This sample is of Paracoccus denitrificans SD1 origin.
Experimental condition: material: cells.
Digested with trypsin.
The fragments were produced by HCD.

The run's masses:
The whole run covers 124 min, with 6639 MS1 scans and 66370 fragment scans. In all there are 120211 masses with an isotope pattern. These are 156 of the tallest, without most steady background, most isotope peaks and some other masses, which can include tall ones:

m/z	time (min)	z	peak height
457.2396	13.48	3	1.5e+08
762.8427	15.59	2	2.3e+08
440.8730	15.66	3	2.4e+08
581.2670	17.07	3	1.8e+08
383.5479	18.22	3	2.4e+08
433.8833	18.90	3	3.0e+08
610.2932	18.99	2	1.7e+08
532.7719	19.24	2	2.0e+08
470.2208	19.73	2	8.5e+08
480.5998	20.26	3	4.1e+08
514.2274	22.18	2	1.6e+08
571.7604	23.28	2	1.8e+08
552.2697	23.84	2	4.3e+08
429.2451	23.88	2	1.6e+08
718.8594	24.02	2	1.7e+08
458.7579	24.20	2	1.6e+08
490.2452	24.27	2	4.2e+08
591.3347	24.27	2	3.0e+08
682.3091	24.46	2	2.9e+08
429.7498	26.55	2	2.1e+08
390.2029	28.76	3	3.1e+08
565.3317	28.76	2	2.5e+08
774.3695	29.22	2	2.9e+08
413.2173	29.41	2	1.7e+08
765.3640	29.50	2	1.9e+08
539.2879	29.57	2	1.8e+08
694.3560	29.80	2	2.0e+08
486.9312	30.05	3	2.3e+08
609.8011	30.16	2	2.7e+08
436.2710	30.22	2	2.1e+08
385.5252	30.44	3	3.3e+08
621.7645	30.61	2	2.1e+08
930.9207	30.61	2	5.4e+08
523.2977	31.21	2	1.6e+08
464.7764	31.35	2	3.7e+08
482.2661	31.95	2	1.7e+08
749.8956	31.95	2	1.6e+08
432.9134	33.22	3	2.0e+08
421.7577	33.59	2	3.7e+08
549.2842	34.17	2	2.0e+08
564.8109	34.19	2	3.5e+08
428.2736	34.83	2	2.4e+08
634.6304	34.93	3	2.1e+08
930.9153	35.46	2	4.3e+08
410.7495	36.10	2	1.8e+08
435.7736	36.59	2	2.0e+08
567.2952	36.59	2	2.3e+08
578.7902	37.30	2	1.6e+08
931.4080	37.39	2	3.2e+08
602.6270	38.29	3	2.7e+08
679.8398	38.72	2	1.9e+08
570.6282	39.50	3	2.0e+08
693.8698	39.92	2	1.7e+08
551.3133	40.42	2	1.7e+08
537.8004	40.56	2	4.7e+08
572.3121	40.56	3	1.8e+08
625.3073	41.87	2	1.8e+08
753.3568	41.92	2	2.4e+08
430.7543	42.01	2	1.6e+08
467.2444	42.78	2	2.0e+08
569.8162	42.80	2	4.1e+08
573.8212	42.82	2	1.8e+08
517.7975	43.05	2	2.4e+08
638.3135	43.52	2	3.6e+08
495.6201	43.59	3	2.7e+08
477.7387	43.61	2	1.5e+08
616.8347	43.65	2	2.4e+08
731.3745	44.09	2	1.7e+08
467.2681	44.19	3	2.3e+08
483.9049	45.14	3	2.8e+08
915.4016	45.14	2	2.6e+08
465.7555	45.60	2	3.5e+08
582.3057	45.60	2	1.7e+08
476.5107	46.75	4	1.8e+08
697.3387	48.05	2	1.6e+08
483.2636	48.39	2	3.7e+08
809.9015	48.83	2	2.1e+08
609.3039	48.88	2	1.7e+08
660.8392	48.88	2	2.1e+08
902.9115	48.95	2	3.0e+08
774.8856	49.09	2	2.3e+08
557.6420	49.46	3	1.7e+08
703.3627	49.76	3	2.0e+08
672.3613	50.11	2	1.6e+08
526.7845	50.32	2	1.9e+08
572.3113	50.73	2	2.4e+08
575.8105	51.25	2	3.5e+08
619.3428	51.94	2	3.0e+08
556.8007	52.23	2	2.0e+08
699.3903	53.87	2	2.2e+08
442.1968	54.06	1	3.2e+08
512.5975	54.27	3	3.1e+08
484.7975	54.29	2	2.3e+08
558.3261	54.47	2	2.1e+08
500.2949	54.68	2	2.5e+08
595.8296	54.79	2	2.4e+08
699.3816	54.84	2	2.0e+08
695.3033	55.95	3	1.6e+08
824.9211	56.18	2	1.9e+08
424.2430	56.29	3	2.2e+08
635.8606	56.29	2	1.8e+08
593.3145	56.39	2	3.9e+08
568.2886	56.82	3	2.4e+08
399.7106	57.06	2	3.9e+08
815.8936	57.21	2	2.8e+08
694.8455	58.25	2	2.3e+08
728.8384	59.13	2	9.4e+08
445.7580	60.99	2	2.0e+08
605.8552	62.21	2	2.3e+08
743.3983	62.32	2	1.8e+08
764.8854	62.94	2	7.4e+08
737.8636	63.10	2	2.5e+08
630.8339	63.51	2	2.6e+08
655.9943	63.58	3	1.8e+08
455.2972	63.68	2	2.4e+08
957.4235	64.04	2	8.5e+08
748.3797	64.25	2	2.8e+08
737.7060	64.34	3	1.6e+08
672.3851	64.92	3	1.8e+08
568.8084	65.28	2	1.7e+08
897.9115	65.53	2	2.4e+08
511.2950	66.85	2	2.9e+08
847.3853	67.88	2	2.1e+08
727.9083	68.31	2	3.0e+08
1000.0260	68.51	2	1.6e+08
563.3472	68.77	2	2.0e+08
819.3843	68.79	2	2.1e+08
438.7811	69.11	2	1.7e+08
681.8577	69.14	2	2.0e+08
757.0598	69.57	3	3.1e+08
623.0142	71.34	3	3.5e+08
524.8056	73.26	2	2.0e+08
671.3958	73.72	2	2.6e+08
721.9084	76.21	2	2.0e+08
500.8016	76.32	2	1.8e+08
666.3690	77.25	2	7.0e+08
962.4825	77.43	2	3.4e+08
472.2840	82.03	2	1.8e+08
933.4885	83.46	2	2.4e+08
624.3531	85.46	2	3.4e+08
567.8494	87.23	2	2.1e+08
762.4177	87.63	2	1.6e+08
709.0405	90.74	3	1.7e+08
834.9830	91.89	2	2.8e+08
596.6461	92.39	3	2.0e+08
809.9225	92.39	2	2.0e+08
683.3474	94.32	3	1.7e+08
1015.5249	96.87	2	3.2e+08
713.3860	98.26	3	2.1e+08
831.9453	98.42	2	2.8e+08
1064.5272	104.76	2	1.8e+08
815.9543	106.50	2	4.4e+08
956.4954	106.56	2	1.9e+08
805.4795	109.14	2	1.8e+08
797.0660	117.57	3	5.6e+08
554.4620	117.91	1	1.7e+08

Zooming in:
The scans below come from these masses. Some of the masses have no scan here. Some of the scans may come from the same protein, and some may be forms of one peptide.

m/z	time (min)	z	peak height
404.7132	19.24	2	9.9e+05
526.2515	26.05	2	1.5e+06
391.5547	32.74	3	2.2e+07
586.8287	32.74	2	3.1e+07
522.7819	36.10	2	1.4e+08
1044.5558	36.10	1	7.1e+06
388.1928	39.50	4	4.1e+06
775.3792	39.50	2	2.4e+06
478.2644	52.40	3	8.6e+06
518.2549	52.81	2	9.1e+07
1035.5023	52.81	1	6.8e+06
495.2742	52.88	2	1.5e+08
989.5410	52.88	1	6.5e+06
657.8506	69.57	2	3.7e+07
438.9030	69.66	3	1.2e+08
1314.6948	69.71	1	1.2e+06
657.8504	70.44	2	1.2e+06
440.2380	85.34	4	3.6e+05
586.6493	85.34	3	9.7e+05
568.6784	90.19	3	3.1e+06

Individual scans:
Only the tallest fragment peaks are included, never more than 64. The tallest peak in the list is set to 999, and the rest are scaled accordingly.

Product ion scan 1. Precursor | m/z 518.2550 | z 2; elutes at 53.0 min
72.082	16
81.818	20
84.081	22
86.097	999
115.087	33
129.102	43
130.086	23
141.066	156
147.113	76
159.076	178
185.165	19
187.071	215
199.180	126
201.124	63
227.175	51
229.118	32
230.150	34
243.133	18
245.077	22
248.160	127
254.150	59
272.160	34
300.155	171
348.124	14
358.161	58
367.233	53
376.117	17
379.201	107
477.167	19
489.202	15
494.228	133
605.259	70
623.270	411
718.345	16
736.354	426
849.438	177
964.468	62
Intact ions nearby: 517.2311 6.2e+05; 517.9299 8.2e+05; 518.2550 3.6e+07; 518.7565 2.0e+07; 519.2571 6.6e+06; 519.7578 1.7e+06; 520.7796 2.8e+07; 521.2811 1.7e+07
Suggested sequence: ADLLEDMTK
Posterior probability: 99%
From: ATP synthase subunit alpha (atpA, A1B8N8)
Interpreted peaks: 86.10 -> imm. L/I | 736.35 -> y6 | 623.27 -> y5 | 187.07 -> b2 | 159.08 -> a2 | 849.44 -> y7 | 300.16 -> b3 | 494.23 -> y4 | 248.16 -> y2 | 199.18 -> internal LL-CO | 379.20 -> y3 | 147.11 -> y1 | 605.26 -> y5-H2O | 201.12 -> internal DL-CO | 964.47 -> y8 | 358.16 -> internal LED | 227.18 -> internal LL | 129.10 -> y1-H2O | 230.15 -> y2-H2O | 272.16 -> a3 | 229.12 -> internal DL | 130.09 -> y1-NH3 | 84.08 -> imm. K-NH3 | 245.08 -> internal ED | 477.17 -> internal EDMT | 243.13 -> internal LE | 376.12 -> internal EDM | 718.35 -> y6-H2O | 489.20 -> internal LEDM | 348.12 -> internal DMT

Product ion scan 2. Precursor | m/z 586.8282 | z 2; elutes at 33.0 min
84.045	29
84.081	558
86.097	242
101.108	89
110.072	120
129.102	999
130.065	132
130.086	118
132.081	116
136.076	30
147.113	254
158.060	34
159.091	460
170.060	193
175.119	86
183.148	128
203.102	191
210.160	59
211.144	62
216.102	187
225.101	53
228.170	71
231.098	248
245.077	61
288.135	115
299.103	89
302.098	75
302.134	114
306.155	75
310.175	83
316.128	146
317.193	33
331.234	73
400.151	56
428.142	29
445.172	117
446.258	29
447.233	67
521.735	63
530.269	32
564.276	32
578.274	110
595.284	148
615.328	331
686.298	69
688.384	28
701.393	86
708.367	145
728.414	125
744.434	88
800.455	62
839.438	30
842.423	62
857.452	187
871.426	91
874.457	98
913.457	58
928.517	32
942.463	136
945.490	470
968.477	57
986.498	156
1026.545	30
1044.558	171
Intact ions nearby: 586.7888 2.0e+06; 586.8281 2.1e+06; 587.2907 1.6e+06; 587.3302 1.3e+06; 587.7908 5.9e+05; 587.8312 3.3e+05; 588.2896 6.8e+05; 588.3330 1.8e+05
Suggested sequence: KVAGELEDAIK
Posterior probability: 99%
From: ATP synthase subunit alpha (atpA, A1B8N8)
Interpreted peaks: 129.10 -> y1-H2O | 84.08 -> imm. K-NH3 | 945.49 -> y9 | 147.11 -> y1 | 86.10 -> imm. L/I | 1044.56 -> y10 | 130.09 -> y1-NH3 | 874.46 -> y8 | 101.11 -> a1 | 331.23 -> y3 | 228.17 -> b2 | 842.42 -> b8 | 211.14 -> b2-NH3 | 210.16 -> b2-H2O | 913.46 -> b9 | 1026.55 -> b10 | 84.05 -> imm. E-H2O | 446.26 -> y4 | 688.38 -> y6
Probable co-eluting peptide: WEELPAHYK, 2+, precursor 586.79. Ions: 310.18 -> y2 | 316.13 -> b2 | 445.17 -> b3 | 447.23 -> y3 | 615.33 -> y5 | 857.45 -> y7 | 986.50 -> y8

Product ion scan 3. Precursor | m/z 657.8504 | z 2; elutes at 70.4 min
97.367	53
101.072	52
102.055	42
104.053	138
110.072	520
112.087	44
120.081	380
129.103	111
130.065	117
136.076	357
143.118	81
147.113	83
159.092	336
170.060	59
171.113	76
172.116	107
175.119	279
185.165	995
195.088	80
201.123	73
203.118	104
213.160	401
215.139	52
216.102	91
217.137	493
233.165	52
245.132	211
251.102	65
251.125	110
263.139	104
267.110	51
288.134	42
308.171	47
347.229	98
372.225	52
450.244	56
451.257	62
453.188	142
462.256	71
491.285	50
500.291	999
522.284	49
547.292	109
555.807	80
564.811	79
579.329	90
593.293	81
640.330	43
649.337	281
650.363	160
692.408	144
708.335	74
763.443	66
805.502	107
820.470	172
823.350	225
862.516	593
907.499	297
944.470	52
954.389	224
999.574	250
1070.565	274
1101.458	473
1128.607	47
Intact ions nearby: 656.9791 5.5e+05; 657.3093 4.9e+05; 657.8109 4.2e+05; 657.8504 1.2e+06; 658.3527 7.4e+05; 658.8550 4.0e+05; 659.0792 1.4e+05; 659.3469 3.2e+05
Suggested sequence: WEHGLLQYLR
Posterior probability: 99%
From: ATP synthase subunit alpha (atpA, A1B8N8)
Interpreted peaks: 500.29 -> y8++ | 862.52 -> y7 | 110.07 -> imm. H | 136.08 -> imm. Y | 159.09 -> imm. W | 649.34 -> precursor-NH3++ | 175.12 -> y1 | 999.57 -> y8 | 692.41 -> y5 | 453.19 -> b3 | 805.50 -> y6 | 579.33 -> y4 | 555.81 -> y9-H2O++ | 564.81 -> y9++ | 101.07 -> imm. Q | 308.17 -> internal HGL | 1128.61 -> y9 | 112.09 -> imm. R-NH3 | 288.13 -> a2 | 102.06 -> imm. E
Probable co-eluting peptide: VIFMDDMDSLK, 2+, precursor 657.31. Ions: 147.11 -> y1 | 213.16 -> b2 | 347.23 -> y3 | 462.26 -> y4 | 593.29 -> y5 | 823.35 -> y7 | 954.39 -> y8 | 1101.46 -> y9

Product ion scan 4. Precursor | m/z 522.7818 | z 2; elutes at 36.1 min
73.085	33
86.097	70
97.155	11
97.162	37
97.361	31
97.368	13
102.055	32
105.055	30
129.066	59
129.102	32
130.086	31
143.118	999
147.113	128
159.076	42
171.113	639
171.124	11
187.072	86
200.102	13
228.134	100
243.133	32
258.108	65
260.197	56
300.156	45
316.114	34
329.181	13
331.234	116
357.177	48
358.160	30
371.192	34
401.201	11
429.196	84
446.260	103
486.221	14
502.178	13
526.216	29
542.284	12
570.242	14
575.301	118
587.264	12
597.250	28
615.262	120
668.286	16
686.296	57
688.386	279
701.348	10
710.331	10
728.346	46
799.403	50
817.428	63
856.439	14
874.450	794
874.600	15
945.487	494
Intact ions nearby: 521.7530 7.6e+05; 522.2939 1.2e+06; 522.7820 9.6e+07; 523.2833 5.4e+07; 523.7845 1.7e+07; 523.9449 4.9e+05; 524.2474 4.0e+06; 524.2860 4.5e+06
Compared with scan 2, the neutral mass is about 128.09 Da lighter. The peaks in common include scan 2's y1, y3, y4, y6, y8 and y9.
Suggested sequence: VAGELEDAIK
Posterior probability: 99%
From: ATP synthase subunit alpha (atpA, A1B8N8)
Interpreted peaks: 143.12 -> a2 | 874.45 -> y8 | 171.11 -> b2 | 945.49 -> y9 | 688.39 -> y6 | 147.11 -> y1 | 575.30 -> y5 | 331.23 -> y3 | 446.26 -> y4 | 228.13 -> b3 | 187.07 -> internal GE | 429.20 -> internal GELE | 86.10 -> imm. L/I | 258.11 -> internal AGE | 817.43 -> y7 | 129.07 -> internal AG | 260.20 -> y2 | 357.18 -> b4 | 300.16 -> internal GEL | 159.08 -> internal GE-CO | 371.19 -> internal AGEL | 316.11 -> internal EDA | 102.06 -> imm. E | 243.13 -> internal EL | 129.10 -> y1-H2O | 130.09 -> y1-NH3 | 358.16 -> internal LED | 856.44 -> y8-H2O | 329.18 -> a4

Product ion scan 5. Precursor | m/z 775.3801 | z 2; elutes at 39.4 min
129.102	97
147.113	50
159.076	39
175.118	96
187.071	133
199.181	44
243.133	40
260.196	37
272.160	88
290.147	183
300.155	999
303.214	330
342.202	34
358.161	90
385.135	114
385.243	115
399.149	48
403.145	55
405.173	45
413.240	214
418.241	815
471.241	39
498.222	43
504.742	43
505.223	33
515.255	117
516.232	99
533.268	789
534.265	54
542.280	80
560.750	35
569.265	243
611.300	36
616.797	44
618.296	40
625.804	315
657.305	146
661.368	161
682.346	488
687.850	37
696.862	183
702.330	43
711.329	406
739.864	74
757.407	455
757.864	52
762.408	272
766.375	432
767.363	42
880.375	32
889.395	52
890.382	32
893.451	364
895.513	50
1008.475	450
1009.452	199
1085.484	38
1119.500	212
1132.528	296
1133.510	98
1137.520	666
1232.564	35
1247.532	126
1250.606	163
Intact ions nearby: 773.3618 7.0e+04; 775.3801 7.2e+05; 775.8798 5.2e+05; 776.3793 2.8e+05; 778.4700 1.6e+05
Relative to scan 1, the neutral mass is about 514.25 Da heavier. Shared peaks include that scan's b2, b3 and y1. Shifted by that mass: that scan's y2 to 762.41 (y6 here), y3 to 893.45 (y7 here), y4 to 1008.48 (y8 here), y5 to 1137.52 (y9 here), y6 to 1250.61 (y10 here).
Suggested sequence: ADLLEDMTKN(deam)DRK
Posterior probability: 99%
From: ATP synthase subunit alpha (atpA, A1B8N8)
Interpreted peaks: 300.16 -> b3 | 418.24 -> y3 | 533.27 -> y4 | 1137.52 -> y9 | 682.35 -> y11++ | 1008.48 -> y8 | 766.38 -> precursor-H2O++ | 893.45 -> y7 | 303.21 -> y2 | 625.80 -> y10++ | 1132.53 -> b10 | 762.41 -> y6 | 569.27 -> y9++ | 413.24 -> b4 | 1119.50 -> y9-H2O | 1250.61 -> y10 | 661.37 -> y5 | 657.31 -> b6 | 187.07 -> b2 | 1247.53 -> b11 | 515.26 -> y4-H2O | 385.24 -> a4 | 129.10 -> y1-H2O | 358.16 -> internal LED | 272.16 -> a3 | 542.28 -> b5 | 739.86 -> y12++ | 889.40 -> b8 | 147.11 -> y1 | 616.80 -> y10-H2O++ | 504.74 -> y8++ | 702.33 -> b12++ | 243.13 -> internal LE | 471.24 -> internal DLLE | 159.08 -> a2 | 560.75 -> y9-NH3++ | 342.20 -> internal DLL

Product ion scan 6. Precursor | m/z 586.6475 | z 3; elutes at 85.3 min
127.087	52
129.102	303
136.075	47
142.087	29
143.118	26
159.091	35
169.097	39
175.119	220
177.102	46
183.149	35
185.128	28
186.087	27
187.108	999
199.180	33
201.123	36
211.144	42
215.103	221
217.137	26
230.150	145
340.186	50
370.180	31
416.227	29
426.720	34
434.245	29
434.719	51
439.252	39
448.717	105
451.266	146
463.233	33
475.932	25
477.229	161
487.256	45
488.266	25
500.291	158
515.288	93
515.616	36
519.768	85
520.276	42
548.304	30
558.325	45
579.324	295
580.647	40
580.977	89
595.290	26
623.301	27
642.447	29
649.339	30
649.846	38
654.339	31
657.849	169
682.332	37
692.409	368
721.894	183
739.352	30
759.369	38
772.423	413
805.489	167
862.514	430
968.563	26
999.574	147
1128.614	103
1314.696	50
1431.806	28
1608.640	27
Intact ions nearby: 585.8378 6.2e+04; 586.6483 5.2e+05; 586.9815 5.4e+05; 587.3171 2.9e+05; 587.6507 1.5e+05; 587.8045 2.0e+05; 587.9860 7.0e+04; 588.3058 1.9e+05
Relative to scan 3, the neutral mass is about 443.23 Da heavier. Recurring here: that scan's y1, y4, y5, y6, y7, y8, y8++ and y9.
Suggested sequence: DVTKWEHGLLQYLR
Posterior probability: 99%
From: ATP synthase subunit alpha (atpA, A1B8N8)
Interpreted peaks: 187.11 -> a2 | 862.51 -> y7 | 772.42 -> y12++ | 692.41 -> y5 | 579.32 -> y4 | 215.10 -> b2 | 175.12 -> y1 | 721.89 -> y11++ | 657.85 -> y10++ | 805.49 -> y6 | 477.23 -> b8++ | 500.29 -> y8++ | 999.57 -> y8 | 451.27 -> y3 | 230.15 -> internal TK | 448.72 -> b7++ | 1128.61 -> y9 | 515.29 -> y12+++ | 580.98 -> precursor-NH3+++ | 1314.70 -> y10 | 136.08 -> imm. Y | 580.65 -> precursor-H2O+++ | 649.85 -> y10-NH3++ iso1 | 759.37 -> b6 | 201.12 -> internal VT | 159.09 -> imm. W | 654.34 -> b11++ | 649.34 -> y10-NH3++ | 548.30 -> y13+++ | 416.23 -> internal TKW | 434.25 -> y3-NH3

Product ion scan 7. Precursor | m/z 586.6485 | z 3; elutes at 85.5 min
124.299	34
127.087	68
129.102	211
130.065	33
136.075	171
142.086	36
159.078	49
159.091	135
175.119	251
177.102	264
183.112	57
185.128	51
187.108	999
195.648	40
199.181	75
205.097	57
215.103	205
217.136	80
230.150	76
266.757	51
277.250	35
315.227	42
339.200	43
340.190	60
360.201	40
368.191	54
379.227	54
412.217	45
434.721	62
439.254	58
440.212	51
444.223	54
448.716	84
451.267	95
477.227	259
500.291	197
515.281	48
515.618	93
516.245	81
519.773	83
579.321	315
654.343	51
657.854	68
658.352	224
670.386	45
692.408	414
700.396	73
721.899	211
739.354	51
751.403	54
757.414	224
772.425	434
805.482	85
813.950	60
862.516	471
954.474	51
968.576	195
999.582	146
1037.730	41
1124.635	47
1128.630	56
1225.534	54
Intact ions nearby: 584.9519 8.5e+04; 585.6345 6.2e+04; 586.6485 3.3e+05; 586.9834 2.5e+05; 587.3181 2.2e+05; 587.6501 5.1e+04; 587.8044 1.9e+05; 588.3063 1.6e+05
Same precursor as scan 6 and at about the same time. Recurring here: scan 6's y7, y8, y8++, y9, y10++, y11++, y12++ and y12+++.
Suggested sequence: DVTKWEHGLLQYLR
Posterior probability: 99%
From: ATP synthase subunit alpha (atpA, A1B8N8)
Interpreted peaks: 187.11 -> a2 | 862.52 -> y7 | 772.43 -> y12++ | 692.41 -> y5 | 579.32 -> y4 | 477.23 -> b8++ | 175.12 -> y1 | 721.90 -> y11++ | 215.10 -> b2 | 500.29 -> y8++ | 136.08 -> imm. Y | 999.58 -> y8 | 159.09 -> imm. W | 451.27 -> y3 | 805.48 -> y6 | 448.72 -> b7++ | 230.15 -> internal TK | 657.85 -> y10++ | 1128.63 -> y9 | 444.22 -> internal KWE | 440.21 -> b7-NH3++ | 654.34 -> b11++ | 515.28 -> y12+++

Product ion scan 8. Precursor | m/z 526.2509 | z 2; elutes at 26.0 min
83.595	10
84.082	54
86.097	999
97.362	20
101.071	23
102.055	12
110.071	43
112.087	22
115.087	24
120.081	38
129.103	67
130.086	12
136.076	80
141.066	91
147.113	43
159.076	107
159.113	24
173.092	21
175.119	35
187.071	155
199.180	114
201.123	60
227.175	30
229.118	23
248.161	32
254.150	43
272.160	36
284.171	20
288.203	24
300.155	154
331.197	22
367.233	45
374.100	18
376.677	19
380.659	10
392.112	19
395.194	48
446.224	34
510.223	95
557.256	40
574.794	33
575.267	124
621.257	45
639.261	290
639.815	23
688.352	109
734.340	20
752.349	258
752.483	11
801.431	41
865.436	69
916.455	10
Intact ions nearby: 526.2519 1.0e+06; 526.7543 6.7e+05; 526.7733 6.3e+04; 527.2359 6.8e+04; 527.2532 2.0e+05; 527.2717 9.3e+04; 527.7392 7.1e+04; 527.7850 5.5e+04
Relative to scan 1, the neutral mass is about 15.99 Da heavier. The peaks in common include scan 1's b2, b3, y1 and y2. Moved by the same mass: scan 1's y3 to 395.19, y4 to 510.22, y5 to 639.26, y6 to 752.35, y7 to 865.44.
Suggested sequence: ADLLEDM(ox)TK
Posterior probability: 99%
From: ATP synthase subunit alpha (atpA, A1B8N8)
Interpreted peaks: 86.10 -> imm. L/I | 639.26 -> y5 | 752.35 -> y6 | 187.07 -> b2 | 300.16 -> b3 | 575.27 -> y5-CH4SO | 199.18 -> internal LL-CO | 688.35 -> y6-CH4SO | 159.08 -> a2 | 510.22 -> y4 | 865.44 -> y7 | 129.10 -> y1-H2O | 201.12 -> internal DL-CO | 84.08 -> imm. K-NH3 | 395.19 -> y3 | 621.26 -> y5-H2O | 147.11 -> y1 | 801.43 -> y7-CH4SO | 272.16 -> a3 | 446.22 -> y4-CH4SO | 248.16 -> y2 | 227.18 -> internal LL | 229.12 -> internal DL | 331.20 -> y3-CH4SO | 734.34 -> y6-H2O | 376.68 -> y6++ | 392.11 -> internal EDM(ox) | 374.10 -> internal EDM(ox)-H2O | 102.06 -> imm. E | 130.09 -> y1-NH3 | 916.46 -> y8-CH4SO

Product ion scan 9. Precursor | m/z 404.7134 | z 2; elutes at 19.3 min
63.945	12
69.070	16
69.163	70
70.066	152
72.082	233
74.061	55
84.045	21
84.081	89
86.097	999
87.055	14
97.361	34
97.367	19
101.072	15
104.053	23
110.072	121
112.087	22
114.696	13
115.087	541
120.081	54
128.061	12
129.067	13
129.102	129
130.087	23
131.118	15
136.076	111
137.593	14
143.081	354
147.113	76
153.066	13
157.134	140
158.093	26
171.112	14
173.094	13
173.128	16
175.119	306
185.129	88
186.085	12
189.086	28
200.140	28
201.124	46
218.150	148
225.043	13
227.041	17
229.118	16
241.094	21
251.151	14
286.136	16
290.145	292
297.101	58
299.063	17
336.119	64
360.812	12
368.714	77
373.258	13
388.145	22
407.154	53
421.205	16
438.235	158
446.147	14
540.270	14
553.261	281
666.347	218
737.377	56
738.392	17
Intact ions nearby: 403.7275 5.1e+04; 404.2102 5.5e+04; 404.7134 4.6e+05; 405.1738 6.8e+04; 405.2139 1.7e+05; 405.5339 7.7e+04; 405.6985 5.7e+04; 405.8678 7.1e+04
Suggested sequence: AALDGYAK
Posterior probability: 99%
From: ATP synthase subunit alpha (atpA, A1B8N8)
Interpreted peaks: 86.10 -> imm. L/I | 115.09 -> a2 | 143.08 -> b2 | 553.26 -> y5 | 666.35 -> y6 | 438.24 -> y4 | 218.15 -> y2 | 157.13 -> internal AL-CO | 129.10 -> y1-H2O | 136.08 -> imm. Y | 84.08 -> imm. K-NH3 | 185.13 -> internal AL | 147.11 -> y1 | 336.12 -> internal DGY | 737.38 -> y7 | 407.15 -> internal DGYA | 201.12 -> y2-NH3 | 200.14 -> y2-H2O | 130.09 -> y1-NH3 | 229.12 -> internal LD | 421.21 -> y4-NH3

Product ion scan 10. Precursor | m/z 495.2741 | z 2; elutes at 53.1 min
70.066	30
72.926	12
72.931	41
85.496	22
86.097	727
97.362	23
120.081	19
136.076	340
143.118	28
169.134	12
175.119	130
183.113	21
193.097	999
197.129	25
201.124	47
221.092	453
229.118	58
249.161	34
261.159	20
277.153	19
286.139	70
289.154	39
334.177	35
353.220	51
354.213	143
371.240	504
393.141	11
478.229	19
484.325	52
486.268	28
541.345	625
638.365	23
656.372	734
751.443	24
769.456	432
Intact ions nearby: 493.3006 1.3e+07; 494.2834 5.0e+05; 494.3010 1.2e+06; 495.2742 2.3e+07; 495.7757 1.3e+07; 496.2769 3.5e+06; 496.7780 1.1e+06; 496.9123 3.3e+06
Suggested sequence: GYLDGIPVR
Posterior probability: 99%
From: ATP synthase subunit alpha (atpA, A1B8N8)
Interpreted peaks: 193.10 -> a2 | 656.37 -> y6 | 86.10 -> imm. L/I | 541.35 -> y5 | 371.24 -> y3 | 221.09 -> b2 | 769.46 -> y7 | 136.08 -> imm. Y | 354.21 -> y3-NH3 | 175.12 -> y1 | 286.14 -> internal LDG | 229.12 -> internal LD | 484.33 -> y4 | 201.12 -> internal LD-CO | 334.18 -> b3 | 249.16 -> internal YL-CO | 70.07 -> imm. P | 486.27 -> precursor-H2O++ | 197.13 -> internal PV | 751.44 -> y7-H2O | 638.37 -> y6-H2O | 277.15 -> internal YL | 169.13 -> internal PV-CO

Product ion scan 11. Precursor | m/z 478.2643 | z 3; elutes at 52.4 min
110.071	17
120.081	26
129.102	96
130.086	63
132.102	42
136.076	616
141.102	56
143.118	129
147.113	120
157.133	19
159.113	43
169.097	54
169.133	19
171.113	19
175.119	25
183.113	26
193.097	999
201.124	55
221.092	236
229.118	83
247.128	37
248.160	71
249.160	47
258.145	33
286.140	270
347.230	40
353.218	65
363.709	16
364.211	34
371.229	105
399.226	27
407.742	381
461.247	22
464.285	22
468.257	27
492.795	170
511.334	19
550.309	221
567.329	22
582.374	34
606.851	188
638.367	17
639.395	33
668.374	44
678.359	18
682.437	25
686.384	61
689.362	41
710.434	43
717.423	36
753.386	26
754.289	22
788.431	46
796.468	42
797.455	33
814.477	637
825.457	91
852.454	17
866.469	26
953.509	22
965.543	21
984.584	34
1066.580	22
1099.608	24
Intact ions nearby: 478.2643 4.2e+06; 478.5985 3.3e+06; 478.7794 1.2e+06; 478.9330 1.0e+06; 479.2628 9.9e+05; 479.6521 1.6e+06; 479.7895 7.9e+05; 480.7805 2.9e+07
Compared with scan 10, this peptide measures about 443.24 Da heavier. Shared peaks include scan 10's b2. Moved by the same mass: that scan's y3 to 814.48 (y7 here), y5 to 984.58 (y9 here), y6 to 1099.61 (y10 here).
Suggested sequence: GYLDGIPVRDVTK
Posterior probability: 99%
From: ATP synthase subunit alpha (atpA, A1B8N8)
Interpreted peaks: 193.10 -> a2 | 814.48 -> y7 | 136.08 -> imm. Y | 407.74 -> y7++ | 286.14 -> internal LDG | 221.09 -> b2 | 550.31 -> y10++ | 606.85 -> y11++ | 492.80 -> y9++ | 143.12 -> internal GI-CO | 147.11 -> y1 | 129.10 -> y1-H2O | 229.12 -> internal LD | 248.16 -> y2 | 130.09 -> y1-NH3 | 201.12 -> internal VT | 668.37 -> internal PVRDVT | 796.47 -> y7-H2O | 347.23 -> y3 | 717.42 -> y6 | 984.58 -> y9 | 797.46 -> y7-NH3 | 468.26 -> internal PVRD | 399.23 -> y7-NH3++ | 183.11 -> internal VT-H2O | 1099.61 -> y10 | 464.29 -> y8++ | 567.33 -> internal PVRDV | 171.11 -> internal GI

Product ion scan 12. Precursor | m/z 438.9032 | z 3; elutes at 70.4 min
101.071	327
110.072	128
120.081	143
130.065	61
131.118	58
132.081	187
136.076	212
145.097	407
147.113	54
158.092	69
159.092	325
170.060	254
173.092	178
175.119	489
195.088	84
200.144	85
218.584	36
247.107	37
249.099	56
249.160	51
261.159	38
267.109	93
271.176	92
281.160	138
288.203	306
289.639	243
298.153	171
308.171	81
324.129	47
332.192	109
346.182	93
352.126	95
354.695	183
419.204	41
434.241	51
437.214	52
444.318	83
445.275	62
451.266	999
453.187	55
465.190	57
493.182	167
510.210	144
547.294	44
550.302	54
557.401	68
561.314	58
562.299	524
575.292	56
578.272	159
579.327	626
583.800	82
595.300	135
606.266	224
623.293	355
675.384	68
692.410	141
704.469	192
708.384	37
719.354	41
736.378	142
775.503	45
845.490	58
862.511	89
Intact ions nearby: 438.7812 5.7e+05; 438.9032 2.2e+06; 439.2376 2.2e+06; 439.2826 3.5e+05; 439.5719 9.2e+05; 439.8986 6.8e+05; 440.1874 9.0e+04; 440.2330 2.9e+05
The same neutral mass as scan 3, in a different charge state and at about the same time. Shared peaks include scan 3's b3, y1, y4, y5 and y7.
Suggested sequence: WEHGLLQYLR
Posterior probability: 99%
From: ATP synthase subunit alpha (atpA, A1B8N8)
Interpreted peaks: 451.27 -> y3 | 579.33 -> y4 | 562.30 -> y4-NH3 | 175.12 -> y1 | 623.29 -> b5 | 101.07 -> imm. Q | 159.09 -> imm. W | 288.20 -> y2 | 136.08 -> imm. Y | 510.21 -> b4 | 736.38 -> b6 | 692.41 -> y5 | 595.30 -> a5 | 110.07 -> imm. H | 267.11 -> internal EH | 271.18 -> y2-NH3 | 862.51 -> y7 | 195.09 -> internal HG | 308.17 -> internal HGL | 158.09 -> y1-NH3 | 675.38 -> y5-NH3 | 561.31 -> y4-H2O | 845.49 -> y7-NH3 | 249.10 -> internal EH-H2O | 453.19 -> b3 | 437.21 -> internal EHGL | 434.24 -> y3-NH3 | 324.13 -> internal EHG | 708.38 -> a6

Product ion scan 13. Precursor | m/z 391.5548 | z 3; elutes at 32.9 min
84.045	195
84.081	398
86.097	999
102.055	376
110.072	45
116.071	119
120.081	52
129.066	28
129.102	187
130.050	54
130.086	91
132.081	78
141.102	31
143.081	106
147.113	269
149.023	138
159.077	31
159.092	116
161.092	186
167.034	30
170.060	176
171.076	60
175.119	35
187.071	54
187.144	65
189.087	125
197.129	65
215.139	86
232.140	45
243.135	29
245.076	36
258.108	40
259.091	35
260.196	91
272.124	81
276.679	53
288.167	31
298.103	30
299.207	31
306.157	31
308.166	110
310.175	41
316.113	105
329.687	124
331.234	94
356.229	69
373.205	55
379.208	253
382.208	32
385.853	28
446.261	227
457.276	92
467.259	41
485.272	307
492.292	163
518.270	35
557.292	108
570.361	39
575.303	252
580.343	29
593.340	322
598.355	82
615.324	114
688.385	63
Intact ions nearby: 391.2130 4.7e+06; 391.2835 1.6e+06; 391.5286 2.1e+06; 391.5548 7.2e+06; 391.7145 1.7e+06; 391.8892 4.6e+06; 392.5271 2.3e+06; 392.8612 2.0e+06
Same neutral mass as scan 2, at another charge and at about the same time. Recurring here: that scan's y1, y3, y4 and y6.
Suggested sequence: KVAGELEDAIK
Posterior probability: 99%
From: ATP synthase subunit alpha (atpA, A1B8N8)
Interpreted peaks: 86.10 -> imm. L/I | 84.08 -> imm. K-NH3 | 102.06 -> imm. E | 485.27 -> b5 | 147.11 -> y1 | 575.30 -> y5 | 446.26 -> y4 | 84.05 -> imm. E-H2O | 129.10 -> y1-H2O | 557.29 -> y5-H2O | 316.11 -> internal EDA | 331.23 -> y3 | 457.28 -> a5 | 260.20 -> y2 | 130.09 -> y1-NH3 | 598.36 -> b6 | 356.23 -> b4 | 688.39 -> y6 | 467.26 -> b5-H2O | 258.11 -> internal AGE | 570.36 -> a6 | 299.21 -> b3 | 141.10 -> b3-H2O++ | 298.10 -> internal EDA-H2O | 580.34 -> b6-H2O

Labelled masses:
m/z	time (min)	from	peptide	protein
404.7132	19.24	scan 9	AALDGYAK	atpA
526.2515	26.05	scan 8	ADLLEDM(ox)TK	atpA
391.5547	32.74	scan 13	KVAGELEDAIK	atpA
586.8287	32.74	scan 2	KVAGELEDAIK	atpA
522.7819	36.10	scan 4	VAGELEDAIK	atpA
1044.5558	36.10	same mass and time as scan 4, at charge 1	VAGELEDAIK	atpA
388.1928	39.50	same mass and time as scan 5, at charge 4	ADLLEDMTKN(deam)DRK	atpA
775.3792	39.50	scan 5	ADLLEDMTKN(deam)DRK	atpA
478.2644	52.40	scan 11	GYLDGIPVRDVTK	atpA
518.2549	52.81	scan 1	ADLLEDMTK	atpA
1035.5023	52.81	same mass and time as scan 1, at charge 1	ADLLEDMTK	atpA
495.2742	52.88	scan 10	GYLDGIPVR	atpA
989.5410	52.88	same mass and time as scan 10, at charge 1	GYLDGIPVR	atpA
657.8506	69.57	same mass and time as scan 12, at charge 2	WEHGLLQYLR	atpA
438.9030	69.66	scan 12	WEHGLLQYLR	atpA
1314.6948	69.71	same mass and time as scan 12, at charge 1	WEHGLLQYLR	atpA
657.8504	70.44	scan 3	WEHGLLQYLR	atpA
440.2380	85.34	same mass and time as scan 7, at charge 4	DVTKWEHGLLQYLR	atpA
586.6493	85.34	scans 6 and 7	DVTKWEHGLLQYLR	atpA
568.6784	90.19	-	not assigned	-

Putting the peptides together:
- Scans 1, 2, 3, 4, 5, 6, 7, 8, 9, 10, 11, 12 and 13: 9 peptides of ATP synthase subunit alpha (atpA, A1B8N8). These scans cover residues 452-474 and 478-508 of its 511 residues.